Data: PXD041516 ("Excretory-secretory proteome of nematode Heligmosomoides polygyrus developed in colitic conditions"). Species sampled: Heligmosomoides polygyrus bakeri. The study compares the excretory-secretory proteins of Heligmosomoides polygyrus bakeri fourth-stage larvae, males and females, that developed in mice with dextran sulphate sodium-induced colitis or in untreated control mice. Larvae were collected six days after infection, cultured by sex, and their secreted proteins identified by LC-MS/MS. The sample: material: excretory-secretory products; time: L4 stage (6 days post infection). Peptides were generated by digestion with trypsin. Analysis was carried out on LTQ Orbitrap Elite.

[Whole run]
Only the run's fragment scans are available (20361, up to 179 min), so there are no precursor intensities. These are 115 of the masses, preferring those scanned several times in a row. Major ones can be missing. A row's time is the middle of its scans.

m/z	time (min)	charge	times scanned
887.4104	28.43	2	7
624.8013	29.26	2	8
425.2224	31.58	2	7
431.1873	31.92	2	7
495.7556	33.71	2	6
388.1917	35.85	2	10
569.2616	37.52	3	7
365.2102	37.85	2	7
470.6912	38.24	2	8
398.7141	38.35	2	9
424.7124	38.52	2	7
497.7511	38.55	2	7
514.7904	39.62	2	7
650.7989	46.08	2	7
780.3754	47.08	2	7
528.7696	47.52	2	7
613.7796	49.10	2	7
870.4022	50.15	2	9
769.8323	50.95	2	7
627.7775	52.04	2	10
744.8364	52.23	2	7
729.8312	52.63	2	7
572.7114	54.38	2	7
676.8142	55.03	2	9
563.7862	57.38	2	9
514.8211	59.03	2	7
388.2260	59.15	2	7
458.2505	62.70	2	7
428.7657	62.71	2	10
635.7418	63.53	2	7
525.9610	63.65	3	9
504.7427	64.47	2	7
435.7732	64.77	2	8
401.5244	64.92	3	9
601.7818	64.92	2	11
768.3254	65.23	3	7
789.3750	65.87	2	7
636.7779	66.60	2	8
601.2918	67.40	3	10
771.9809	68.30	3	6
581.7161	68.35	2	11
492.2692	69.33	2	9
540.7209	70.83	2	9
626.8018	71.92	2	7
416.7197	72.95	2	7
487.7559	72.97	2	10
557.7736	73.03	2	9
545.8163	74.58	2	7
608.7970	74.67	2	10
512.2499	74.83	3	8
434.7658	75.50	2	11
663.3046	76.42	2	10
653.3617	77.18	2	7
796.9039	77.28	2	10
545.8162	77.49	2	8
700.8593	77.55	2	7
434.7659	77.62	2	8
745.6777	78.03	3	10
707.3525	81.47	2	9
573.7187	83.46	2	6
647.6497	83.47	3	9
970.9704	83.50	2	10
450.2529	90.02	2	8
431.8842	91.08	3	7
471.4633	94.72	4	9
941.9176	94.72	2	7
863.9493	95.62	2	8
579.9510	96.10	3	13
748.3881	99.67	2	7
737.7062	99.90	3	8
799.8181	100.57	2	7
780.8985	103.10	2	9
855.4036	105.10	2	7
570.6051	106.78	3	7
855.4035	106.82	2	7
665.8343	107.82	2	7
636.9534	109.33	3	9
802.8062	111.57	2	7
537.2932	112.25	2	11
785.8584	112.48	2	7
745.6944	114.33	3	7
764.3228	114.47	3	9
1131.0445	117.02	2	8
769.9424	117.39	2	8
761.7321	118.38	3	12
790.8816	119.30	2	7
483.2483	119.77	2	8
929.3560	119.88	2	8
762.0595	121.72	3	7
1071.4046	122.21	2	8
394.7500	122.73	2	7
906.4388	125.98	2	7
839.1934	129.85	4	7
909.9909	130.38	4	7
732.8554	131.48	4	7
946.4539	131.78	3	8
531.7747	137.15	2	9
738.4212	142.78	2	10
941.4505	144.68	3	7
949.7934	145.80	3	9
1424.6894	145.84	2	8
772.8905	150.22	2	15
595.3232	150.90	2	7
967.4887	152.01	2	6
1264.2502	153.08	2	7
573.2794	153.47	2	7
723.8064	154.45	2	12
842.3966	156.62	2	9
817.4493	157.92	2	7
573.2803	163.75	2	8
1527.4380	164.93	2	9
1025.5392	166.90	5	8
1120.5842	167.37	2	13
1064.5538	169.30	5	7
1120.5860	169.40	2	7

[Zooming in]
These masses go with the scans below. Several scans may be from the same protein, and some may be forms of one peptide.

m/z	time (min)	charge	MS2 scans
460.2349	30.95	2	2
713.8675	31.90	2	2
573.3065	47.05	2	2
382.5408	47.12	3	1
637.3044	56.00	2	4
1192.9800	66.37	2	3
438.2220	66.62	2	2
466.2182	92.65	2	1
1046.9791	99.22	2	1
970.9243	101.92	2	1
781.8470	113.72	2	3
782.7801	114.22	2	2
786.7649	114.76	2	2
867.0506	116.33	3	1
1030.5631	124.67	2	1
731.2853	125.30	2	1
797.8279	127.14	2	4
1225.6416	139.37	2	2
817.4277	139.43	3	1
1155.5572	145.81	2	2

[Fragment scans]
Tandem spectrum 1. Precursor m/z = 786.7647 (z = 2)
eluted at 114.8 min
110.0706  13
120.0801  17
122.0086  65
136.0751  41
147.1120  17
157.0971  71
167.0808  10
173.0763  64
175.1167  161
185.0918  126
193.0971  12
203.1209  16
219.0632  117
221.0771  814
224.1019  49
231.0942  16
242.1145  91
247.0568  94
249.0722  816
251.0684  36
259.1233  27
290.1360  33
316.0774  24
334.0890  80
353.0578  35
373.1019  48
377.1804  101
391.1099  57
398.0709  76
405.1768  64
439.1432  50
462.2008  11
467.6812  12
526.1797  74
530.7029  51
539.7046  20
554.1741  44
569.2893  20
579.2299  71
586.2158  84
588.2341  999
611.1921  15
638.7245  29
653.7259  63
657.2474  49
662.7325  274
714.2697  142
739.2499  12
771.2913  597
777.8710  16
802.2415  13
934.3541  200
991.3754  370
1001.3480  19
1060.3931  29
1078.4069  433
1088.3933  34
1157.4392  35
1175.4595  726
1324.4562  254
Interpretation: C(mmts)VC(mmts)PSGYGGAFC(mmts)DR
Assignment confidence: confident, 99%
From: a variant or close relative of Zinc metalloproteinase (HPBE_LOCUS23140, A0A183GKC3)
Assignments: 175.1167 y1 +R | 439.1432 y3 +C(mmts)D | 586.2158 y4 +F | 657.2474 y5 +A | 714.2697 y6 +G | 771.2913 y7 +G | 934.3541 y8 +Y | 467.6812 y8++ | 991.3754 y9 +G | 1078.4069 y10 +S | 539.7046 y10++ | 1175.4595 y11 +P | 588.2341 y11++ | 1324.4562 y12 +C(mmts) | 662.7325 y12++ | 249.0722 b2 +C(mmts)V | 398.0709 b3 +C(mmts) | 802.2415 b7 | 1060.3931 y10-H2O | 530.7029 y10-H2O++ | 1157.4392 y11-H2O | 579.2299 y11-H2O++ | 653.7259 y12-H2O++ | 122.0086 a1 | 221.0771 a2 | 157.0971 PS-CO internal | 167.0808 PS-H2O internal | 185.0918 PS internal | 219.0632 C(mmts)P-CO internal | 224.1019 PSG-H2O internal | 242.1145 PSG internal | 247.0568 C(mmts)P internal | 316.0774 C(mmts)PS-H2O internal | 334.0890 C(mmts)PS internal | 391.1099 C(mmts)PSG internal | 405.1768 PSGY internal | 462.2008 PSGYG internal | 120.0801 imm(F) | 136.0751 imm(Y)

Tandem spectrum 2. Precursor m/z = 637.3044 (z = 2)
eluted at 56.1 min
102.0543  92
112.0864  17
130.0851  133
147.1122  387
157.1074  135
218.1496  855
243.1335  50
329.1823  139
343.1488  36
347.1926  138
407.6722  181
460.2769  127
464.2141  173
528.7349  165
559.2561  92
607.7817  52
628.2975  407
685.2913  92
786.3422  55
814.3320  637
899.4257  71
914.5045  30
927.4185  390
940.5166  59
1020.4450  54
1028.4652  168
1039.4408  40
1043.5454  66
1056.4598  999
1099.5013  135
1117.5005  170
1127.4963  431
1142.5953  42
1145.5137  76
Interpretation: RPPGC(mmts)GAELEAK
Assignment confidence: confident, 99%
From: Zinc metalloproteinase (HPBE_LOCUS23140, A0A183GKC3)
Assignments: 147.1122 y1 +K | 218.1496 y2 +A | 347.1926 y3 +E | 460.2769 y4 +L | 1020.4450 y10 | 1117.5005 y11 +P | 559.2561 y11++ | 685.2913 b7 | 343.1488 b7++ | 814.3320 b8 +E | 407.6722 b8++ | 927.4185 b9 +L | 464.2141 b9++ | 1056.4598 b10 +E | 528.7349 b10++ | 1127.4963 b11 +A | 130.0851 y1-NH3 | 329.1823 y3-H2O | 1099.5013 y11-H2O | 1039.4408 b10-NH3 | 786.3422 a8 | 899.4257 a9 | 1028.4652 a10 | 628.2975 prec-H2O++ | 243.1335 EL internal | 102.0543 imm(E) | 112.0864 imm(R-NH3)

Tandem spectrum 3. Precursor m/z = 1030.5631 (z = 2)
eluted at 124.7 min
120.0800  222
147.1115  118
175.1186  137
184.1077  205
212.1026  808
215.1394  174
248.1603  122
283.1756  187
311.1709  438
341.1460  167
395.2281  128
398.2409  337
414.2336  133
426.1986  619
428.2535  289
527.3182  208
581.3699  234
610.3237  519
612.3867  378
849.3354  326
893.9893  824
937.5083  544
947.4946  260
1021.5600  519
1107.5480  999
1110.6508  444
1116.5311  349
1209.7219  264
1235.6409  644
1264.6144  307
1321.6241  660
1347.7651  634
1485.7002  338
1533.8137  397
Interpretation: ITVNVANIKPDWVSQFTK
Assignment confidence: confident, 99%
From: Zinc metalloproteinase (HPBE_LOCUS23140, A0A183GKC3)
Assignments: 147.1115 y1 +K | 248.1603 y2 +T | 395.2281 y3 +F | 610.3237 y5 +SQ | 1107.5480 y9 | 1235.6409 y10 +K | 1533.8137 y13 +ANI | 215.1394 b2 +IT | 428.2535 b4 +VN | 527.3182 b5 +V | 1021.5600 prec-H2O++ | 398.2409 VANI internal | 414.2336 TVNV internal | 120.0800 imm(F)

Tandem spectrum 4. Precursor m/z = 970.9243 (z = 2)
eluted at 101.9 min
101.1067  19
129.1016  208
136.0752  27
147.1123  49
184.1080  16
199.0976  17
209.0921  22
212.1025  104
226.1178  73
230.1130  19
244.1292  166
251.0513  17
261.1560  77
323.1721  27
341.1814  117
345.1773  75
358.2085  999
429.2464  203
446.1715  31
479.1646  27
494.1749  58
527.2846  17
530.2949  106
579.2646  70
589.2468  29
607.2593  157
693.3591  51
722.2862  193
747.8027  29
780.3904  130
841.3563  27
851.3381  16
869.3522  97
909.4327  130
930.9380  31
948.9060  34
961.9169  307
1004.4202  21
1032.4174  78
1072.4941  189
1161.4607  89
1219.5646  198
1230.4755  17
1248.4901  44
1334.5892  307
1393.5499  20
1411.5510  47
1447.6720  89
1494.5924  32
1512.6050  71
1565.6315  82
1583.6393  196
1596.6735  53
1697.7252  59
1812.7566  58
Interpretation: KDTC(mmts)IDFYESYTAPNK
Assignment confidence: confident, 99%
From: Zinc metalloproteinase (HPBE_LOCUS23140, A0A183GKC3)
Assignments: 147.1123 y1 +K | 261.1560 y2 +N | 358.2085 y3 +P | 429.2464 y4 +A | 530.2949 y5 +T | 693.3591 y6 +Y | 780.3904 y7 +S | 909.4327 y8 +E | 1072.4941 y9 +Y | 1219.5646 y10 +F | 1334.5892 y11 +D | 1447.6720 y12 +I | 1596.6735 y13 +C(mmts) | 1697.7252 y14 +T | 1812.7566 y15 +D | 244.1292 b2 +KD | 345.1773 b3 +T | 494.1749 b4 +C(mmts) | 607.2593 b5 +I | 722.2862 b6 +D | 869.3522 b7 +F | 1032.4174 b8 +Y | 1161.4607 b9 +E | 1248.4901 b10 +S | 1411.5510 b11 +Y | 1512.6050 b12 +T | 1583.6393 b13 +A | 129.1016 y1-H2O | 341.1814 y3-NH3 | 226.1178 b2-H2O | 589.2468 b5-H2O | 851.3381 b7-H2O | 1230.4755 b10-H2O | 1393.5499 b11-H2O | 1494.5924 b12-H2O | 747.8027 b12-H2O++ | 1565.6315 b13-H2O | 101.1067 a1 | 579.2646 a5 | 841.3563 a7 | 1004.4202 a8 | 961.9169 prec-H2O++ | 184.1080 PN-CO internal | 212.1025 PN internal | 251.0513 TC(mmts) internal | 479.1646 DTC(mmts)I internal | 136.0752 imm(Y)

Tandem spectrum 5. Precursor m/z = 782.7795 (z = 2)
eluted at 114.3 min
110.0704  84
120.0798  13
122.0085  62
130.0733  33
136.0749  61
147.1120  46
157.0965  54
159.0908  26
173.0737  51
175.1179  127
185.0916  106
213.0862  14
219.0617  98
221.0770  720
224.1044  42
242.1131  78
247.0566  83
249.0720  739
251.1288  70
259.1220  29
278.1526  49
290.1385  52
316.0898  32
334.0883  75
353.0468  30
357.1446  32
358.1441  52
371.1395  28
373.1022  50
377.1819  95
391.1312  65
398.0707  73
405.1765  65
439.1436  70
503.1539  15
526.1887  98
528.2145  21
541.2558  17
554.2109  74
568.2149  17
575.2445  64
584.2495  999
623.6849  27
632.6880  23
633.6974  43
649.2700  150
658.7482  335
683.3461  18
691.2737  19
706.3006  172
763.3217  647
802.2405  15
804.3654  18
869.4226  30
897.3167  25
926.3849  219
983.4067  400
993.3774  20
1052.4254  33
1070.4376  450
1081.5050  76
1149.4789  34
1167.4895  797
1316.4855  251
Interpretation: C(mmts)VC(mmts)PSGYGGPLC(mmts)DR
Assignment confidence: confident, 99%
From: Zinc metalloproteinase (HPBE_LOCUS23140, A0A183GKC3)
Assignments: 175.1179 y1 +R | 439.1436 y3 +C(mmts)D | 706.3006 y6 +GPL | 763.3217 y7 +G | 926.3849 y8 +Y | 983.4067 y9 +G | 1070.4376 y10 +S | 1167.4895 y11 +P | 584.2495 y11++ | 1316.4855 y12 +C(mmts) | 658.7482 y12++ | 249.0720 b2 +C(mmts)V | 398.0707 b3 +C(mmts) | 802.2405 b7 | 1052.4254 y10-H2O | 1149.4789 y11-H2O | 575.2445 y11-H2O++ | 122.0085 a1 | 221.0770 a2 | 157.0965 PS-CO internal | 185.0916 PS internal | 219.0617 C(mmts)P-CO internal | 224.1044 PSG-H2O internal | 242.1131 PSG internal | 247.0566 C(mmts)P internal | 334.0883 C(mmts)PS internal | 405.1765 PSGY internal | 136.0749 imm(Y)

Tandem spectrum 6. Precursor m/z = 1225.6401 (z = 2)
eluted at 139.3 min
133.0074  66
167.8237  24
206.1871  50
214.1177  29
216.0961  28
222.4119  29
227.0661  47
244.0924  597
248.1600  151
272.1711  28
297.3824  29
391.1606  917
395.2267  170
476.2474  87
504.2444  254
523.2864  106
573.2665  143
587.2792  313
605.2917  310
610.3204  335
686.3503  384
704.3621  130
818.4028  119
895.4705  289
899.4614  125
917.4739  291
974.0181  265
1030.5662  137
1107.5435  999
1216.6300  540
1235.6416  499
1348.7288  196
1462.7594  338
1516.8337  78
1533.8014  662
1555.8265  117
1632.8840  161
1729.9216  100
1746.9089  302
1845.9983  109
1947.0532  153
Relative to scan 3, this peptide measures about 390.15 Da heavier. Recurring here: scan 3's y2, y3, y5, y9, y10 and y13. Shifted by that mass: scan 3's b2 to 605.2917 (b5 here), b4 to 818.4028 (b7 here), b5 to 917.4739 (b8 here).
Interpretation: DQFITVNVANIKPDWVSQFTK
Assignment confidence: confident, 99%
From: Zinc metalloproteinase (HPBE_LOCUS23140, A0A183GKC3)
Assignments: 248.1600 y2 +TK | 395.2267 y3 +F | 523.2864 y4 +Q | 610.3204 y5 +S | 895.4705 y7 +WV | 1107.5435 y9 +PD | 1235.6416 y10 +K | 1348.7288 y11 +I | 1462.7594 y12 +N | 1533.8014 y13 +A | 1632.8840 y14 +V | 1746.9089 y15 +N | 1845.9983 y16 +V | 1947.0532 y17 +T | 974.0181 y17++ | 1030.5662 y18++ +I | 244.0924 b2 +DQ | 391.1606 b3 +F | 504.2444 b4 +I | 605.2917 b5 +T | 704.3621 b6 +V | 818.4028 b7 +N | 917.4739 b8 +V | 1555.8265 b14 | 227.0661 b2-NH3 | 587.2792 b5-H2O | 686.3503 b6-H2O | 899.4614 b8-H2O | 216.0961 a2 | 476.2474 a4 | 1216.6300 prec-H2O++ | 214.1177 VN internal

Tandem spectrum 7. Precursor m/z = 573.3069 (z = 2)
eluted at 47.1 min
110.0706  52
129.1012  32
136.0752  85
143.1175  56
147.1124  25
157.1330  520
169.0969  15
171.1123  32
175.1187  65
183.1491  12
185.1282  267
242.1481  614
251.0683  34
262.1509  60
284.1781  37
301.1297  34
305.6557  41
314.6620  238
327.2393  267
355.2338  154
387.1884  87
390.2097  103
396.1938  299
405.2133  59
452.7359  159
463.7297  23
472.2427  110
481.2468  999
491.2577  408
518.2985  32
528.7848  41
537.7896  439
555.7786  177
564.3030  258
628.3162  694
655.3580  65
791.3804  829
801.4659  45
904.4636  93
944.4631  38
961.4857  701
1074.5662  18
Interpretation: ALGLYHTQSR
Assignment confidence: confident, 99%
From: Zinc metalloproteinase (HPBE_LOCUS23140, A0A183GKC3)
Assignments: 175.1187 y1 +R | 262.1509 y2 +S | 390.2097 y3 +Q | 491.2577 y4 +T | 628.3162 y5 +H | 314.6620 y5++ | 791.3804 y6 +Y | 396.1938 y6++ | 904.4636 y7 +L | 452.7359 y7++ | 961.4857 y8 +G | 481.2468 y8++ | 1074.5662 y9 +L | 537.7896 y9++ | 185.1282 b2 +AL | 242.1481 b3 +G | 355.2338 b4 +L | 518.2985 b5 +Y | 655.3580 b6 +H | 305.6557 y5-H2O++ | 387.1884 y6-H2O++ | 944.4631 y8-NH3 | 472.2427 y8-H2O++ | 528.7848 y9-H2O++ | 157.1330 a2 | 327.2393 a4 | 564.3030 prec-H2O++ | 143.1175 LG-CO internal | 171.1123 LG internal | 301.1297 YH internal | 110.0706 imm(H) | 136.0752 imm(Y)

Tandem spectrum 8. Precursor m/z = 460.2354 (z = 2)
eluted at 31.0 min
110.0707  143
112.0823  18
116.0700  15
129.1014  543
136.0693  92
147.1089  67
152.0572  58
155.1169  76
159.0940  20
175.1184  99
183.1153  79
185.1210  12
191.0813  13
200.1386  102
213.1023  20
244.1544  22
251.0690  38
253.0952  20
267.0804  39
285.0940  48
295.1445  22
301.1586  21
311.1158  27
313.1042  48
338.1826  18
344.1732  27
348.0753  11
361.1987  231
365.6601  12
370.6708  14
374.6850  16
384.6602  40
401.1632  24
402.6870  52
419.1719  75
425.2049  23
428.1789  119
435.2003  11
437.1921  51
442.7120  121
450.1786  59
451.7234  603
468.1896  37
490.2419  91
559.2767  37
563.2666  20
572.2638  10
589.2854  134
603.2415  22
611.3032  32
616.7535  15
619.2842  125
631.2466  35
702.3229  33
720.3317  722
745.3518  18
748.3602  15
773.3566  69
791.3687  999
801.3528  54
Interpretation: KATEEWR
Assignment confidence: confident, 99%
From: Zinc metalloproteinase (HPBE_LOCUS23140, A0A183GKC3)
Assignments: 175.1184 y1 +R | 361.1987 y2 +W | 490.2419 y3 +E | 619.2842 y4 +E | 720.3317 y5 +T | 791.3687 y6 +A | 200.1386 b2 +KA | 559.2767 b5 +TEE | 745.3518 b6 +W | 344.1732 y2-NH3 | 702.3229 y5-H2O | 773.3566 y6-H2O | 183.1153 b2-NH3 | 451.7234 prec-NH3++ | 159.0940 imm(W)

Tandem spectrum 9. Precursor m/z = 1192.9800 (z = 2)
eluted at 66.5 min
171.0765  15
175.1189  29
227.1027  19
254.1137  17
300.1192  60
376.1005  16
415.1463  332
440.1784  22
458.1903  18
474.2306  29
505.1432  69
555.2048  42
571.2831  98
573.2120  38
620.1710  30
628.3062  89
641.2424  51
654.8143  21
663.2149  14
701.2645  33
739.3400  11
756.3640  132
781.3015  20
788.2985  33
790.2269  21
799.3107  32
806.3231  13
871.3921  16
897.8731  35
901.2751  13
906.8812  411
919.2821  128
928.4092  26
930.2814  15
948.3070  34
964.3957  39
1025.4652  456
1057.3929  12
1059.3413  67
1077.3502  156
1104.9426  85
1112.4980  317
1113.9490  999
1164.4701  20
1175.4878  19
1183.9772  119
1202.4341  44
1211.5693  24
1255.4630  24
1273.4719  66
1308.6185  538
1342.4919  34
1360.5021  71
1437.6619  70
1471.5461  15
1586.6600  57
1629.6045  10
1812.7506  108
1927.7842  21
Interpretation: GTP(ox)GEDPEC(mmts)EPVSPGDQGPP(ox)GER
Assignment confidence: leaning, 75%
Runners-up: none of these (doubtful, 25%)
From: Col_cuticle_N domain-containing protein (HPBE_LOCUS6753, A0A183FIM0), if the peptide is right
Assignments: 175.1189 y1 +R | 474.2306 y4 +P(ox)GE | 571.2831 y5 +P | 628.3062 y6 +G | 756.3640 y7 +Q | 871.3921 y8 +D | 928.4092 y9 +G | 1025.4652 y10 +P | 1112.4980 y11 +S | 1211.5693 y12 +V | 1308.6185 y13 +P | 654.8143 y13++ | 1437.6619 y14 +E | 1586.6600 y15 +C(mmts) | 1812.7506 y17 +PE | 906.8812 y17++ | 1927.7842 y18 +D | 964.3957 y18++ | 1113.9490 y21++ +P(ox)GE | 1164.4701 y22++ +T | 458.1903 b5 | 573.2120 b6 +D | 799.3107 b8 +PE | 948.3070 b9 +C(mmts) | 1077.3502 b10 +E | 1273.4719 b12 +PV | 1360.5021 b13 +S | 1629.6045 b16 +PGD | 739.3400 y7-NH3 | 897.8731 y17-H2O++ | 1104.9426 y21-H2O++ | 254.1137 b3-H2O | 440.1784 b5-H2O | 555.2048 b6-H2O | 781.3015 b8-H2O | 1059.3413 b10-H2O | 1255.4630 b12-H2O | 1342.4919 b13-H2O | 1183.9772 prec-H2O++ | 171.0765 P(ox)G internal | 227.1027 PE internal | 300.1192 P(ox)GE internal | 376.1005 PEC(mmts) internal | 415.1463 P(ox)GED internal | 505.1432 PEC(mmts)E internal | 641.2424 P(ox)GEDPE internal | 701.2645 PEC(mmts)EPV internal

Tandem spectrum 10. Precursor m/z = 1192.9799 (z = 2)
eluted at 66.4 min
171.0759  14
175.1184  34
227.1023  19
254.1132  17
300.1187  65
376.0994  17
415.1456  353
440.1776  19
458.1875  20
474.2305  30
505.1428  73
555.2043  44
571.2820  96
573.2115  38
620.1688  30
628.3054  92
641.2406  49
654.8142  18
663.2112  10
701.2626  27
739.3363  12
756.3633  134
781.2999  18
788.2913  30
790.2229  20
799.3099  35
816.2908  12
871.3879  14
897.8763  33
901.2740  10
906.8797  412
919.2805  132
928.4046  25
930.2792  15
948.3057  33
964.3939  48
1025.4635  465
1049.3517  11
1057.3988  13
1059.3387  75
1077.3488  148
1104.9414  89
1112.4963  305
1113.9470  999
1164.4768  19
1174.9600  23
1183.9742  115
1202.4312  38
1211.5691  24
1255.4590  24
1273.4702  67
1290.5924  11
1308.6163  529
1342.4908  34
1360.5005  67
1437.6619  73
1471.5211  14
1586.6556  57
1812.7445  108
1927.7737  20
Interpretation: GTP(ox)GEDPEC(mmts)EPVSPGDQGPP(ox)GER
Assignment confidence: leaning, 75%
Runners-up: none of these (doubtful, 25%)
From: Col_cuticle_N domain-containing protein (HPBE_LOCUS6753, A0A183FIM0), if the peptide is right
Assignments: 175.1184 y1 +R | 474.2305 y4 +P(ox)GE | 571.2820 y5 +P | 628.3054 y6 +G | 756.3633 y7 +Q | 871.3879 y8 +D | 928.4046 y9 +G | 1025.4635 y10 +P | 1112.4963 y11 +S | 1211.5691 y12 +V | 1308.6163 y13 +P | 654.8142 y13++ | 1437.6619 y14 +E | 1586.6556 y15 +C(mmts) | 1812.7445 y17 +PE | 906.8797 y17++ | 1927.7737 y18 +D | 964.3939 y18++ | 1113.9470 y21++ +P(ox)GE | 1164.4768 y22++ +T | 458.1875 b5 | 573.2115 b6 +D | 799.3099 b8 +PE | 948.3057 b9 +C(mmts) | 1077.3488 b10 +E | 1273.4702 b12 +PV | 1360.5005 b13 +S | 739.3363 y7-NH3 | 897.8763 y17-H2O++ | 1104.9414 y21-H2O++ | 254.1132 b3-H2O | 440.1776 b5-H2O | 555.2043 b6-H2O | 781.2999 b8-H2O | 1059.3387 b10-H2O | 1255.4590 b12-H2O | 1342.4908 b13-H2O | 1049.3517 a10 | 1183.9742 prec-H2O++ | 171.0759 P(ox)G internal | 227.1023 PE internal | 300.1187 P(ox)GE internal | 376.0994 PEC(mmts) internal | 415.1456 P(ox)GED internal | 505.1428 PEC(mmts)E internal | 641.2406 P(ox)GEDPE internal | 701.2626 PEC(mmts)EPV internal

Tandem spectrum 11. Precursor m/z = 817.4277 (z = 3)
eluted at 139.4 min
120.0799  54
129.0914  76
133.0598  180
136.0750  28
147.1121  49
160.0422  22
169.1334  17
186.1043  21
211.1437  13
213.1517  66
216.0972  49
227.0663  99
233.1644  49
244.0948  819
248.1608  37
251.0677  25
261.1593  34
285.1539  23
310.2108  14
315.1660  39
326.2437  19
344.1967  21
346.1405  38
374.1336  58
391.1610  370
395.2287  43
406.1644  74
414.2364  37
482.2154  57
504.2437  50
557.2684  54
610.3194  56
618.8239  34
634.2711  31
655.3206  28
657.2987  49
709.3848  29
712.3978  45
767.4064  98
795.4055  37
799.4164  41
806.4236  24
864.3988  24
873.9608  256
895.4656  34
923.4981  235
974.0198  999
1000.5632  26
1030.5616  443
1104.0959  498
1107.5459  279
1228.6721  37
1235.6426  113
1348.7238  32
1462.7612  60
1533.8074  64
The same neutral mass as scan 6, at another charge and at about the same time. Shared peaks include that scan's y7, y9, y10, y11, y12, y13, y17++ and y18++.
Interpretation: DQFITVNVANIKPDWVSQFTK
Assignment confidence: confident, 99%
From: Zinc metalloproteinase (HPBE_LOCUS23140, A0A183GKC3)
Assignments: 147.1121 y1 +K | 248.1608 y2 +T | 395.2287 y3 +F | 610.3194 y5 +SQ | 709.3848 y6 +V | 895.4656 y7 +W | 1107.5459 y9 +PD | 1235.6426 y10 +K | 1348.7238 y11 +I | 1462.7612 y12 +N | 1533.8074 y13 +A | 767.4064 y13++ | 873.9608 y15++ +NV | 923.4981 y16++ +V | 974.0198 y17++ +T | 1030.5616 y18++ +I | 1104.0959 y19++ +F | 244.0948 b2 +DQ | 391.1610 b3 +F | 504.2437 b4 +I | 227.0663 b2-NH3 | 374.1336 b3-NH3 | 216.0972 a2 | 233.1644 FI-CO internal | 261.1593 FI internal | 285.1539 NVA internal | 315.1660 TVN internal | 414.2364 TVNV internal | 120.0799 imm(F)

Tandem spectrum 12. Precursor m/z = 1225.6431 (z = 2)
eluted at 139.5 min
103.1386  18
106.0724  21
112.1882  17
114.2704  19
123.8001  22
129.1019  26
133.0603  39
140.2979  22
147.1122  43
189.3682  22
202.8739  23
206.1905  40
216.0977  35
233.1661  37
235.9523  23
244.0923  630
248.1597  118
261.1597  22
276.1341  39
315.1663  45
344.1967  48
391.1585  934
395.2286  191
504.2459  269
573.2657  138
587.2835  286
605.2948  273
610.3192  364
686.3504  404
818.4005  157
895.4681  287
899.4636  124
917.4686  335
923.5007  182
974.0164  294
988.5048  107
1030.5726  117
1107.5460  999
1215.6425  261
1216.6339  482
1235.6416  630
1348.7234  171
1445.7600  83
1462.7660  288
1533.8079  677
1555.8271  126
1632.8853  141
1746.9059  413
Same precursor as scan 6 and at about the same time. Recurring here: scan 6's y10, y11, y12, y13, y14, y15, y17++ and y18++.
Interpretation: DQFITVNVANIKPDWVSQFTK
Assignment confidence: confident, 99%
From: Zinc metalloproteinase (HPBE_LOCUS23140, A0A183GKC3)
Assignments: 147.1122 y1 +K | 248.1597 y2 +T | 395.2286 y3 +F | 610.3192 y5 +SQ | 895.4681 y7 +WV | 1107.5460 y9 +PD | 1235.6416 y10 +K | 1348.7234 y11 +I | 1462.7660 y12 +N | 1533.8079 y13 +A | 1632.8853 y14 +V | 1746.9059 y15 +N | 923.5007 y16++ +V | 974.0164 y17++ +T | 1030.5726 y18++ +I | 244.0923 b2 +DQ | 391.1585 b3 +F | 504.2459 b4 +I | 605.2948 b5 +T | 818.4005 b7 +VN | 917.4686 b8 +V | 988.5048 b9 +A | 1215.6425 b11 +NI | 1555.8271 b14 +KPD | 129.1019 y1-H2O | 1445.7600 y12-NH3 | 587.2835 b5-H2O | 686.3504 b6-H2O | 899.4636 b8-H2O | 216.0977 a2 | 1216.6339 prec-H2O++ | 233.1661 FI-CO internal | 261.1597 FI internal | 276.1341 QF internal | 315.1663 TVN internal

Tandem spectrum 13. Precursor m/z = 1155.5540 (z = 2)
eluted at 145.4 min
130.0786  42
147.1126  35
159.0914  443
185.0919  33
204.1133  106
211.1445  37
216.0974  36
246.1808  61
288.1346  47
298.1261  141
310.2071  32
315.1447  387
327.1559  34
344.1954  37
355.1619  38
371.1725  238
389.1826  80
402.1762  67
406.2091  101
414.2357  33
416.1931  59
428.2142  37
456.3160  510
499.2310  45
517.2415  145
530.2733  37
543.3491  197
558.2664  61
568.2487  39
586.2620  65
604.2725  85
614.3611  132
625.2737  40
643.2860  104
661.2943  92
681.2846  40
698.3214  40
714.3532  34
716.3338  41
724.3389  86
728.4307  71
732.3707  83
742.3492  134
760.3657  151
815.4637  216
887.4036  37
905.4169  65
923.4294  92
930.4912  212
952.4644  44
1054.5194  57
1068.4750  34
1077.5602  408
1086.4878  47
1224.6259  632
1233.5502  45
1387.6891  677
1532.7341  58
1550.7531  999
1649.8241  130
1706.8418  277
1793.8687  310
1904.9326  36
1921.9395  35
Interpretation: TTWQSGVYYFFDSNASPLVK
Assignment confidence: confident, 99%
From: Zinc metalloproteinase (HPBE_LOCUS23140, A0A183GKC3)
Assignments: 147.1126 y1 +K | 246.1808 y2 +V | 456.3160 y4 +PL | 543.3491 y5 +S | 728.4307 y7 +NA | 815.4637 y8 +S | 930.4912 y9 +D | 1077.5602 y10 +F | 1224.6259 y11 +F | 1387.6891 y12 +Y | 1550.7531 y13 +Y | 1649.8241 y14 +V | 1706.8418 y15 +G | 1793.8687 y16 +S | 1921.9395 y17 +Q | 1054.5194 y18++ +W | 389.1826 b3 +TTW | 517.2415 b4 +Q | 604.2725 b5 +S | 661.2943 b6 +G | 760.3657 b7 +V | 923.4294 b8 +Y | 1086.4878 b9 +Y | 1233.5502 b10 +F | 530.2733 y10-H2O++ | 1532.7341 y13-H2O | 952.4644 y17-H2O++ | 185.0919 b2-H2O | 371.1725 b3-H2O | 499.2310 b4-H2O | 586.2620 b5-H2O | 643.2860 b6-H2O | 742.3492 b7-H2O | 905.4169 b8-H2O | 1068.4750 b9-H2O | 732.3707 a7 | 211.1445 PL internal | 216.0974 QS internal | 288.1346 TW internal | 315.1447 WQ internal | 402.1762 WQS internal | 416.1931 TWQ internal | 159.0914 imm(W)

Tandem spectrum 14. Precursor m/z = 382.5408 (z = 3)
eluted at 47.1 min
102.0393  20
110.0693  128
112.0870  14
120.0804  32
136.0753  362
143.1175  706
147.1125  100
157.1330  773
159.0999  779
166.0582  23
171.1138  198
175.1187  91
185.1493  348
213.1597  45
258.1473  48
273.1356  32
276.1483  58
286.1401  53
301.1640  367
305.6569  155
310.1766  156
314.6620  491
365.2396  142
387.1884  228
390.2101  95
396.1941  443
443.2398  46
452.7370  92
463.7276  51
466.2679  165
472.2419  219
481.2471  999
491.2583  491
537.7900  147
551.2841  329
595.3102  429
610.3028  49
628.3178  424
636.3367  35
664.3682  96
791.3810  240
Same neutral mass as scan 7, at another charge and at about the same time. The peaks in common include scan 7's y4, y5, y5++, y6, y6++, y7++, y8++ and y9++.
Interpretation: ALGLYHTQSR
Assignment confidence: confident, 99%
From: Zinc metalloproteinase (HPBE_LOCUS23140, A0A183GKC3)
Assignments: 175.1187 y1 +R | 390.2101 y3 +QS | 491.2583 y4 +T | 628.3178 y5 +H | 314.6620 y5++ | 791.3810 y6 +Y | 396.1941 y6++ | 452.7370 y7++ +L | 481.2471 y8++ +G | 537.7900 y9++ +L | 610.3028 y5-H2O | 305.6569 y5-H2O++ | 387.1884 y6-H2O++ | 472.2419 y8-H2O++ | 157.1330 a2 | 143.1175 LG-CO internal | 171.1138 LG internal | 110.0693 imm(H) | 112.0870 imm(R-NH3) | 136.0753 imm(Y)

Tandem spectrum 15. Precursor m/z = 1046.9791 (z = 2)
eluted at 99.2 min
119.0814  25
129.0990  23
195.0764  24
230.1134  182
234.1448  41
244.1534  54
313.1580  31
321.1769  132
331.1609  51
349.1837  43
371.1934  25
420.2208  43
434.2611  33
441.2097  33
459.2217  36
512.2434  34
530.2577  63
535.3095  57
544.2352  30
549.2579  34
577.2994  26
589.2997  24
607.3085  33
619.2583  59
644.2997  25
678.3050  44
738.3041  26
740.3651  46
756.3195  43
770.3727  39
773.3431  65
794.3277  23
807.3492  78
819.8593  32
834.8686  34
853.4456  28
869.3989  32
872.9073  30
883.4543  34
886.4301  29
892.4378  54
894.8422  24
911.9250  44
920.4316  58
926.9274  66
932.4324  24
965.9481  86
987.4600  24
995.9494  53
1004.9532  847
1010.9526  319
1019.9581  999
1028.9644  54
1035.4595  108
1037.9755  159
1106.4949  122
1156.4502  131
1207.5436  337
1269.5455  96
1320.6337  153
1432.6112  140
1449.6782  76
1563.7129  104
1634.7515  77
Interpretation: TQTQANEITADIEEEASSR
Assignment confidence: fairly confident, 90%
From: Zinc metalloproteinase (HPBE_LOCUS23140, A0A183GKC3)
Assignments: 349.1837 y3 +SSR | 420.2208 y4 +A | 549.2579 y5 +E | 678.3050 y6 +E | 807.3492 y7 +E | 920.4316 y8 +I | 1035.4595 y9 +D | 1106.4949 y10 +A | 1207.5436 y11 +T | 1320.6337 y12 +I | 1449.6782 y13 +E | 1563.7129 y14 +N | 1634.7515 y15 +A | 932.4324 y17++ +TQ | 230.1134 b2 +TQ | 331.1609 b3 +T | 459.2217 b4 +Q | 530.2577 b5 +A | 644.2997 b6 +N | 773.3431 b7 +E | 886.4301 b8 +I | 872.9073 y16-H2O++ | 441.2097 b4-H2O | 512.2434 b5-H2O | 756.3195 b7-NH3 | 869.3989 b8-NH3 | 1037.9755 prec-H2O++

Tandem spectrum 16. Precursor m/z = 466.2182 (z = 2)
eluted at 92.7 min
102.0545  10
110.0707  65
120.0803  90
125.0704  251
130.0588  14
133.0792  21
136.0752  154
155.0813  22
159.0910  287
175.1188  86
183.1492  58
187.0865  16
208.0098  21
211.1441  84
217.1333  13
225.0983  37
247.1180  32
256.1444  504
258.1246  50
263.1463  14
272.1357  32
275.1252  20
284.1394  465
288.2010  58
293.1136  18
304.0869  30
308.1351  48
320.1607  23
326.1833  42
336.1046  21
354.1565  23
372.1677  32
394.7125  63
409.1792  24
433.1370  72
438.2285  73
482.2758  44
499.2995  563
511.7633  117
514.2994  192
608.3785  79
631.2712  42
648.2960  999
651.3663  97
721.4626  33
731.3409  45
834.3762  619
Interpretation: PWC(mmts)PINR
Assignment confidence: tentative, 45%
Runners-up: PWC(mmts)PLNR (tentative, 45%)
Mass alone cannot separate the I and L versions.
From: Zinc metalloproteinase (HPBE_LOCUS23140, A0A183GKC3)
Assignments (first sequence): 175.1188 y1 +R | 499.2995 y4 +PIN | 648.2960 y5 +C(mmts) | 834.3762 y6 +W | 284.1394 b2 +PW | 433.1370 b3 +C(mmts) | 272.1357 y2-NH3 | 482.2758 y4-NH3 | 631.2712 y5-NH3 | 409.1792 y6-NH3++ | 256.1444 a2 | 183.1492 PI-CO internal | 211.1441 PI internal | 159.0910 imm(W)

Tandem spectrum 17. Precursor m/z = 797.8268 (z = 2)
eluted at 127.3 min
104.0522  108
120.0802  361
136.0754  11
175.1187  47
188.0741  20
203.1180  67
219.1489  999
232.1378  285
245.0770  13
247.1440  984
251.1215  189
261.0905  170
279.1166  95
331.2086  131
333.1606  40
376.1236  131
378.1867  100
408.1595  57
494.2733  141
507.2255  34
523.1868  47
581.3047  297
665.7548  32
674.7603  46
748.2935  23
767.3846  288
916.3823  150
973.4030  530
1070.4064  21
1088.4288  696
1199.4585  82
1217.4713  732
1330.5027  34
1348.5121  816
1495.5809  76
Interpretation: VFMEDGC(mmts)WSYVGR
Assignment confidence: confident, 99%
From: Zinc metalloproteinase (HPBE_LOCUS23140, A0A183GKC3)
Assignments: 175.1187 y1 +R | 232.1378 y2 +G | 331.2086 y3 +V | 494.2733 y4 +Y | 581.3047 y5 +S | 767.3846 y6 +W | 916.3823 y7 +C(mmts) | 973.4030 y8 +G | 1088.4288 y9 +D | 1217.4713 y10 +E | 1348.5121 y11 +M | 674.7603 y11++ | 1495.5809 y12 +F | 748.2935 y12++ | 247.1440 b2 +VF | 378.1867 b3 +M | 507.2255 b4 +E | 1199.4585 y10-H2O | 1330.5027 y11-H2O | 665.7548 y11-H2O++ | 219.1489 a2 | 245.0770 ED internal | 251.1215 FM-CO internal | 261.0905 ME internal | 279.1166 FM internal | 408.1595 FME internal | 523.1868 FMED internal | 104.0522 imm(M) | 120.0802 imm(F) | 136.0754 imm(Y)

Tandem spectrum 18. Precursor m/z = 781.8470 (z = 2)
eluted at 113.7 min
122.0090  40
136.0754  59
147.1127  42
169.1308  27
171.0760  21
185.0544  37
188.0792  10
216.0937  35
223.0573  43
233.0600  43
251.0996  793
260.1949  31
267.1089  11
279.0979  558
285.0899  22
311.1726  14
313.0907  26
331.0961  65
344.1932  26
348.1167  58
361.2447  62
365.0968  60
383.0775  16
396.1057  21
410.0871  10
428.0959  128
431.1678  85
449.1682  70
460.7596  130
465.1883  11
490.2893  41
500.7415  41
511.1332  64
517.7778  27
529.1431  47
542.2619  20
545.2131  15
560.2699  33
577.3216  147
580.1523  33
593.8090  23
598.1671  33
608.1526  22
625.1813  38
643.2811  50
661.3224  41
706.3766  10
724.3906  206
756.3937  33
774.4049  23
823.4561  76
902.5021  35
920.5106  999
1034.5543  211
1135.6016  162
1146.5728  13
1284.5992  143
Interpretation: DYC(mmts)TNPVFSETLK
Assignment confidence: confident, 99%
From: Zinc metalloproteinase (HPBE_LOCUS23140, A0A183GKC3)
Assignments: 147.1127 y1 +K | 260.1949 y2 +L | 361.2447 y3 +T | 490.2893 y4 +E | 577.3216 y5 +S | 724.3906 y6 +F | 823.4561 y7 +V | 920.5106 y8 +P | 460.7596 y8++ | 1034.5543 y9 +N | 517.7778 y9++ | 1135.6016 y10 +T | 1284.5992 y11 +C(mmts) | 279.0979 b2 +DY | 428.0959 b3 +C(mmts) | 529.1431 b4 +T | 706.3766 y6-H2O | 902.5021 y8-H2O | 410.0871 b3-H2O | 511.1332 b4-H2O | 625.1813 b5-H2O | 251.0996 a2 | 311.1726 NPV internal | 365.0968 C(mmts)TN internal | 560.2699 PVFSE internal | 661.3224 PVFSET internal | 136.0754 imm(Y)

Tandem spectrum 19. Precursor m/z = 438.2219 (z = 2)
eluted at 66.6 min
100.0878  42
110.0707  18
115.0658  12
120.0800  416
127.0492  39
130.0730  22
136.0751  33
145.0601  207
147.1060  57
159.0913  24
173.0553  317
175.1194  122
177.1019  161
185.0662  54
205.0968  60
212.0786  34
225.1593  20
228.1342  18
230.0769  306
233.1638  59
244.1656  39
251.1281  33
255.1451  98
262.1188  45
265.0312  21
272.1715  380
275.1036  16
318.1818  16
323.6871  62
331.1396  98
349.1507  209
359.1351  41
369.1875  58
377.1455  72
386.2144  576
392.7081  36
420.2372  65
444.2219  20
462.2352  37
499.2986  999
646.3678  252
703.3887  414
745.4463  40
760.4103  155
Interpretation: N(deam)GGFLNPR
Assignment confidence: confident, 99%
From: Zinc metalloproteinase (HPBE_LOCUS23140, A0A183GKC3)
Assignments: 175.1194 y1 +R | 272.1715 y2 +P | 386.2144 y3 +N | 499.2986 y4 +L | 646.3678 y5 +F | 323.6871 y5++ | 703.3887 y6 +G | 760.4103 y7 +G | 173.0553 b2 +N(deam)G | 230.0769 b3 +G | 377.1455 b4 +F | 255.1451 y2-NH3 | 369.1875 y3-NH3 | 359.1351 b4-H2O | 145.0601 a2 | 349.1507 a4 | 177.1019 GF-CO internal | 205.0968 GF internal | 228.1342 LN internal | 262.1188 GGF internal | 318.1818 GFL internal | 120.0800 imm(F)

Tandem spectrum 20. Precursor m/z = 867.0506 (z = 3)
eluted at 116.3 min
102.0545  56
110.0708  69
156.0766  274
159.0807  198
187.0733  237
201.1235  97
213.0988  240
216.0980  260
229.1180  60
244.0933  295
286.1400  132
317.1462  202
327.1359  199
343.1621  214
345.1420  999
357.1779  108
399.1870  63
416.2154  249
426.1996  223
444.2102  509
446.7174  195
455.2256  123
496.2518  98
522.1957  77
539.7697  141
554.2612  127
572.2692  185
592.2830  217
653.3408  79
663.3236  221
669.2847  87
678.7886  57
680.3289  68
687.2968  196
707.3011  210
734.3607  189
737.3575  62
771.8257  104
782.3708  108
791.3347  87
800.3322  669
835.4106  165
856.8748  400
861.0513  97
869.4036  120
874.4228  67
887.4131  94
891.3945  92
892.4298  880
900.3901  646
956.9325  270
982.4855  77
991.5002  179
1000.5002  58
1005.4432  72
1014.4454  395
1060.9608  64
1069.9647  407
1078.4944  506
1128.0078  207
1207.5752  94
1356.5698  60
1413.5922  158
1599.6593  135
Interpretation: TGGEVQDLSLGEGC(mmts)ESVGTAAHELGH
Assignment confidence: confident, 99%
From: Zinc metalloproteinase (HPBE_LOCUS23140, A0A183GKC3)
Assignments: 156.0766 y1 +H | 213.0988 y2 +G | 455.2256 y4 +EL | 592.2830 y5 +H | 663.3236 y6 +A | 734.3607 y7 +A | 835.4106 y8 +T | 892.4298 y9 +G | 446.7174 y9++ | 991.5002 y10 +V | 496.2518 y10++ | 539.7697 y11++ +S | 1207.5752 y12 +E | 1356.5698 y13 +C(mmts) | 678.7886 y13++ | 1413.5922 y14 +G | 707.3011 y14++ | 771.8257 y15++ +E | 1599.6593 y16 +G | 800.3322 y16++ | 856.8748 y17++ +L | 900.3901 y18++ +S | 956.9325 y19++ +L | 1014.4454 y20++ +D | 1128.0078 y22++ +VQ | 216.0980 b3 +TGG | 345.1420 b4 +E | 444.2102 b5 +V | 572.2692 b6 +Q | 687.2968 b7 +D | 887.4131 b9 +LS | 1000.5002 b10 +L | 874.4228 y9-H2O | 791.3347 y16-H2O++ | 1005.4432 y20-H2O++ | 1069.9647 y21-NH3++ | 426.1996 b5-H2O | 554.2612 b6-H2O | 669.2847 b7-H2O | 782.3708 b8-H2O | 869.4036 b9-H2O | 982.4855 b10-H2O | 317.1462 a4 | 416.2154 a5 | 861.0513 prec-H2O+++ | 187.0733 GE internal | 201.1235 LS internal | 229.1180 EV internal | 244.0933 QD internal | 286.1400 GEV internal | 343.1621 VQD internal | 357.1779 EVQ internal | 102.0545 imm(E) | 110.0708 imm(H)

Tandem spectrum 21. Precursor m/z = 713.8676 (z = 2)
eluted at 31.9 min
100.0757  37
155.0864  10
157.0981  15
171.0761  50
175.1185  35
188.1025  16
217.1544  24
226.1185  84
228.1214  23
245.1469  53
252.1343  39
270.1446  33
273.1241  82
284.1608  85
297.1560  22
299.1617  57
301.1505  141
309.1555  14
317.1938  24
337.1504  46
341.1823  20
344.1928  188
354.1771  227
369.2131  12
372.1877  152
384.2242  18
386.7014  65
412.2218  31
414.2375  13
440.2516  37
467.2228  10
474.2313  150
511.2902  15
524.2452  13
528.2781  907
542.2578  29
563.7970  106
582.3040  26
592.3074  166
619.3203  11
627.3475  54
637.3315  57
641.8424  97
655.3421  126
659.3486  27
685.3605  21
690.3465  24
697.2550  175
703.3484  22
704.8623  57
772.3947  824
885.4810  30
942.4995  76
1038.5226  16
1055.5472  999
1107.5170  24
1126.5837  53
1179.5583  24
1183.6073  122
Interpretation: GSVGAP(ox)GIP(ox)GKP(ox)GER
Assignment confidence: leaning, 75%
Runners-up: none of these (doubtful, 25%)
From: Col_cuticle_N domain-containing protein (HPBE_LOCUS6753, A0A183FIM0), if the peptide is right
Assignments: 175.1185 y1 +R | 474.2313 y4 +P(ox)GE | 659.3486 y6 +GK | 772.3947 y7 +P(ox) | 386.7014 y7++ | 885.4810 y8 +I | 942.4995 y9 +G | 1055.5472 y10 +P(ox) | 528.2781 y10++ | 1126.5837 y11 +A | 563.7970 y11++ | 1183.6073 y12 +G | 592.3074 y12++ | 641.8424 y13++ +V | 685.3605 y14++ +S | 301.1505 b4 | 372.1877 b5 +A | 542.2578 b7 +P(ox)G | 655.3421 b8 +I | 1038.5226 y10-NH3 | 226.1185 b3-H2O | 354.1771 b5-H2O | 467.2228 b6-H2O | 524.2452 b7-H2O | 637.3315 b8-H2O | 344.1928 a5 | 627.3475 a8 | 704.8623 prec-H2O++ | 157.0981 VG internal | 171.0761 P(ox)G internal | 284.1608 P(ox)GI internal | 341.1823 VGAP(ox) internal | 412.2218 P(ox)GKP(ox) internal

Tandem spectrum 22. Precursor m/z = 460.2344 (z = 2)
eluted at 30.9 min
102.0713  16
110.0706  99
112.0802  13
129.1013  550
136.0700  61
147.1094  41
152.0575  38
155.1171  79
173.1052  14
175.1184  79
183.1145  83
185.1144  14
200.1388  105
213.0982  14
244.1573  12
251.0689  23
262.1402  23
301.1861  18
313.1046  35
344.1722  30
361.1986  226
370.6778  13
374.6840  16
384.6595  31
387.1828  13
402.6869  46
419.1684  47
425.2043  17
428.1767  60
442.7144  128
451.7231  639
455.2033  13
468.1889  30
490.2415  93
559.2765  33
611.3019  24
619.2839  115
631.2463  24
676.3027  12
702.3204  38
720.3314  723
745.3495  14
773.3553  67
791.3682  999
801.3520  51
Same precursor as scan 8 and at about the same time. The peaks in common include scan 8's b5, b6, y1, y2, y3, y4, y5 and y6.
Interpretation: KATEEWR
Assignment confidence: confident, 99%
From: Zinc metalloproteinase (HPBE_LOCUS23140, A0A183GKC3)
Assignments: 175.1184 y1 +R | 361.1986 y2 +W | 490.2415 y3 +E | 619.2839 y4 +E | 720.3314 y5 +T | 791.3682 y6 +A | 200.1388 b2 +KA | 301.1861 b3 +T | 559.2765 b5 +EE | 745.3495 b6 +W | 344.1722 y2-NH3 | 702.3204 y5-H2O | 773.3553 y6-H2O | 387.1828 y6-H2O++ | 183.1145 b2-NH3 | 451.7231 prec-NH3++

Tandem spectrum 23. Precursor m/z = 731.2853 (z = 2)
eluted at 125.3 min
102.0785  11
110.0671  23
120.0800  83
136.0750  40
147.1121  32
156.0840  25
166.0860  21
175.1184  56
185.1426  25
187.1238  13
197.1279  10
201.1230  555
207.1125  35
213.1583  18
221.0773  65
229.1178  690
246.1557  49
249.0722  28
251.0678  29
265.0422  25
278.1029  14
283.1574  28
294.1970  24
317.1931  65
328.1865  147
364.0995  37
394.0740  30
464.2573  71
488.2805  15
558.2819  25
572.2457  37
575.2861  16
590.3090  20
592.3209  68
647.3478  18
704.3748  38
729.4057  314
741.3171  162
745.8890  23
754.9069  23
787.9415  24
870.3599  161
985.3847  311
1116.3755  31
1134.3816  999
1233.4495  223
Interpretation: DLVC(mmts)DEC(mmts)QFAAR
Assignment confidence: confident, 99%
From: Saposin B-type domain-containing protein (HPBE_LOCUS27080, A0A183GWL0)
Assignments: 175.1184 y1 +R | 246.1557 y2 +A | 317.1931 y3 +A | 464.2573 y4 +F | 592.3209 y5 +Q | 741.3171 y6 +C(mmts) | 870.3599 y7 +E | 985.3847 y8 +D | 1134.3816 y9 +C(mmts) | 1233.4495 y10 +V | 229.1178 b2 +DL | 328.1865 b3 +V | 1116.3755 y9-H2O | 201.1230 a2 | 213.1583 LV internal | 221.0773 VC(mmts)-CO internal | 249.0722 VC(mmts) internal | 364.0995 VC(mmts)D internal | 394.0740 C(mmts)DE internal | 120.0800 imm(F)

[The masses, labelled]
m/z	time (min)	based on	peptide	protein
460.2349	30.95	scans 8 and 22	KATEEWR	Zinc metalloproteinase (A0A183GKC3)
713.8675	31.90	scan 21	GSVGAP(ox)GIP(ox)GKP(ox)GER (uncertain)	Col_cuticle_N domain-containing protein (A0A183FIM0), if the peptide is right
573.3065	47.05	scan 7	ALGLYHTQSR	Zinc metalloproteinase (A0A183GKC3)
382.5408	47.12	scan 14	ALGLYHTQSR	Zinc metalloproteinase (A0A183GKC3)
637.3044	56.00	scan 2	RPPGC(mmts)GAELEAK	Zinc metalloproteinase (A0A183GKC3)
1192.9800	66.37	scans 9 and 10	GTP(ox)GEDPEC(mmts)EPVSPGDQGPP(ox)GER (uncertain)	Col_cuticle_N domain-containing protein (A0A183FIM0), if the peptide is right
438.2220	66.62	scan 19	N(deam)GGFLNPR	Zinc metalloproteinase (A0A183GKC3)
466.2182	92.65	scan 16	PWC(mmts)PINR (I or L uncertain)	Zinc metalloproteinase (A0A183GKC3)
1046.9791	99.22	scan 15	TQTQANEITADIEEEASSR	Zinc metalloproteinase (A0A183GKC3)
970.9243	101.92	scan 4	KDTC(mmts)IDFYESYTAPNK	Zinc metalloproteinase (A0A183GKC3)
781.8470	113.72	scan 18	DYC(mmts)TNPVFSETLK	Zinc metalloproteinase (A0A183GKC3)
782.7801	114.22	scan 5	C(mmts)VC(mmts)PSGYGGPLC(mmts)DR	Zinc metalloproteinase (A0A183GKC3)
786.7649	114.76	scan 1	C(mmts)VC(mmts)PSGYGGAFC(mmts)DR	a variant or close relative of Zinc metalloproteinase (A0A183GKC3)
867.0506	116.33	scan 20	TGGEVQDLSLGEGC(mmts)ESVGTAAHELGH	Zinc metalloproteinase (A0A183GKC3)
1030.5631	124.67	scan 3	ITVNVANIKPDWVSQFTK	Zinc metalloproteinase (A0A183GKC3)
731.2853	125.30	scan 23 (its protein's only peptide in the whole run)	DLVC(mmts)DEC(mmts)QFAAR	Saposin B-type domain-containing protein (A0A183GWL0) (rests on one peptide)
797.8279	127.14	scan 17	VFMEDGC(mmts)WSYVGR	Zinc metalloproteinase (A0A183GKC3)
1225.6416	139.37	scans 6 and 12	DQFITVNVANIKPDWVSQFTK	Zinc metalloproteinase (A0A183GKC3)
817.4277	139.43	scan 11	DQFITVNVANIKPDWVSQFTK	Zinc metalloproteinase (A0A183GKC3)
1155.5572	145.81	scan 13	TTWQSGVYYFFDSNASPLVK	Zinc metalloproteinase (A0A183GKC3)

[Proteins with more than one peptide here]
- Scans 1, 2, 3, 4, 5, 6, 7, 8, 11, 12, 13, 14, 15, 16, 17, 18, 19, 20 and 22: 15 peptides of Zinc metalloproteinase (HPBE_LOCUS23140, A0A183GKC3) or of its close relatives.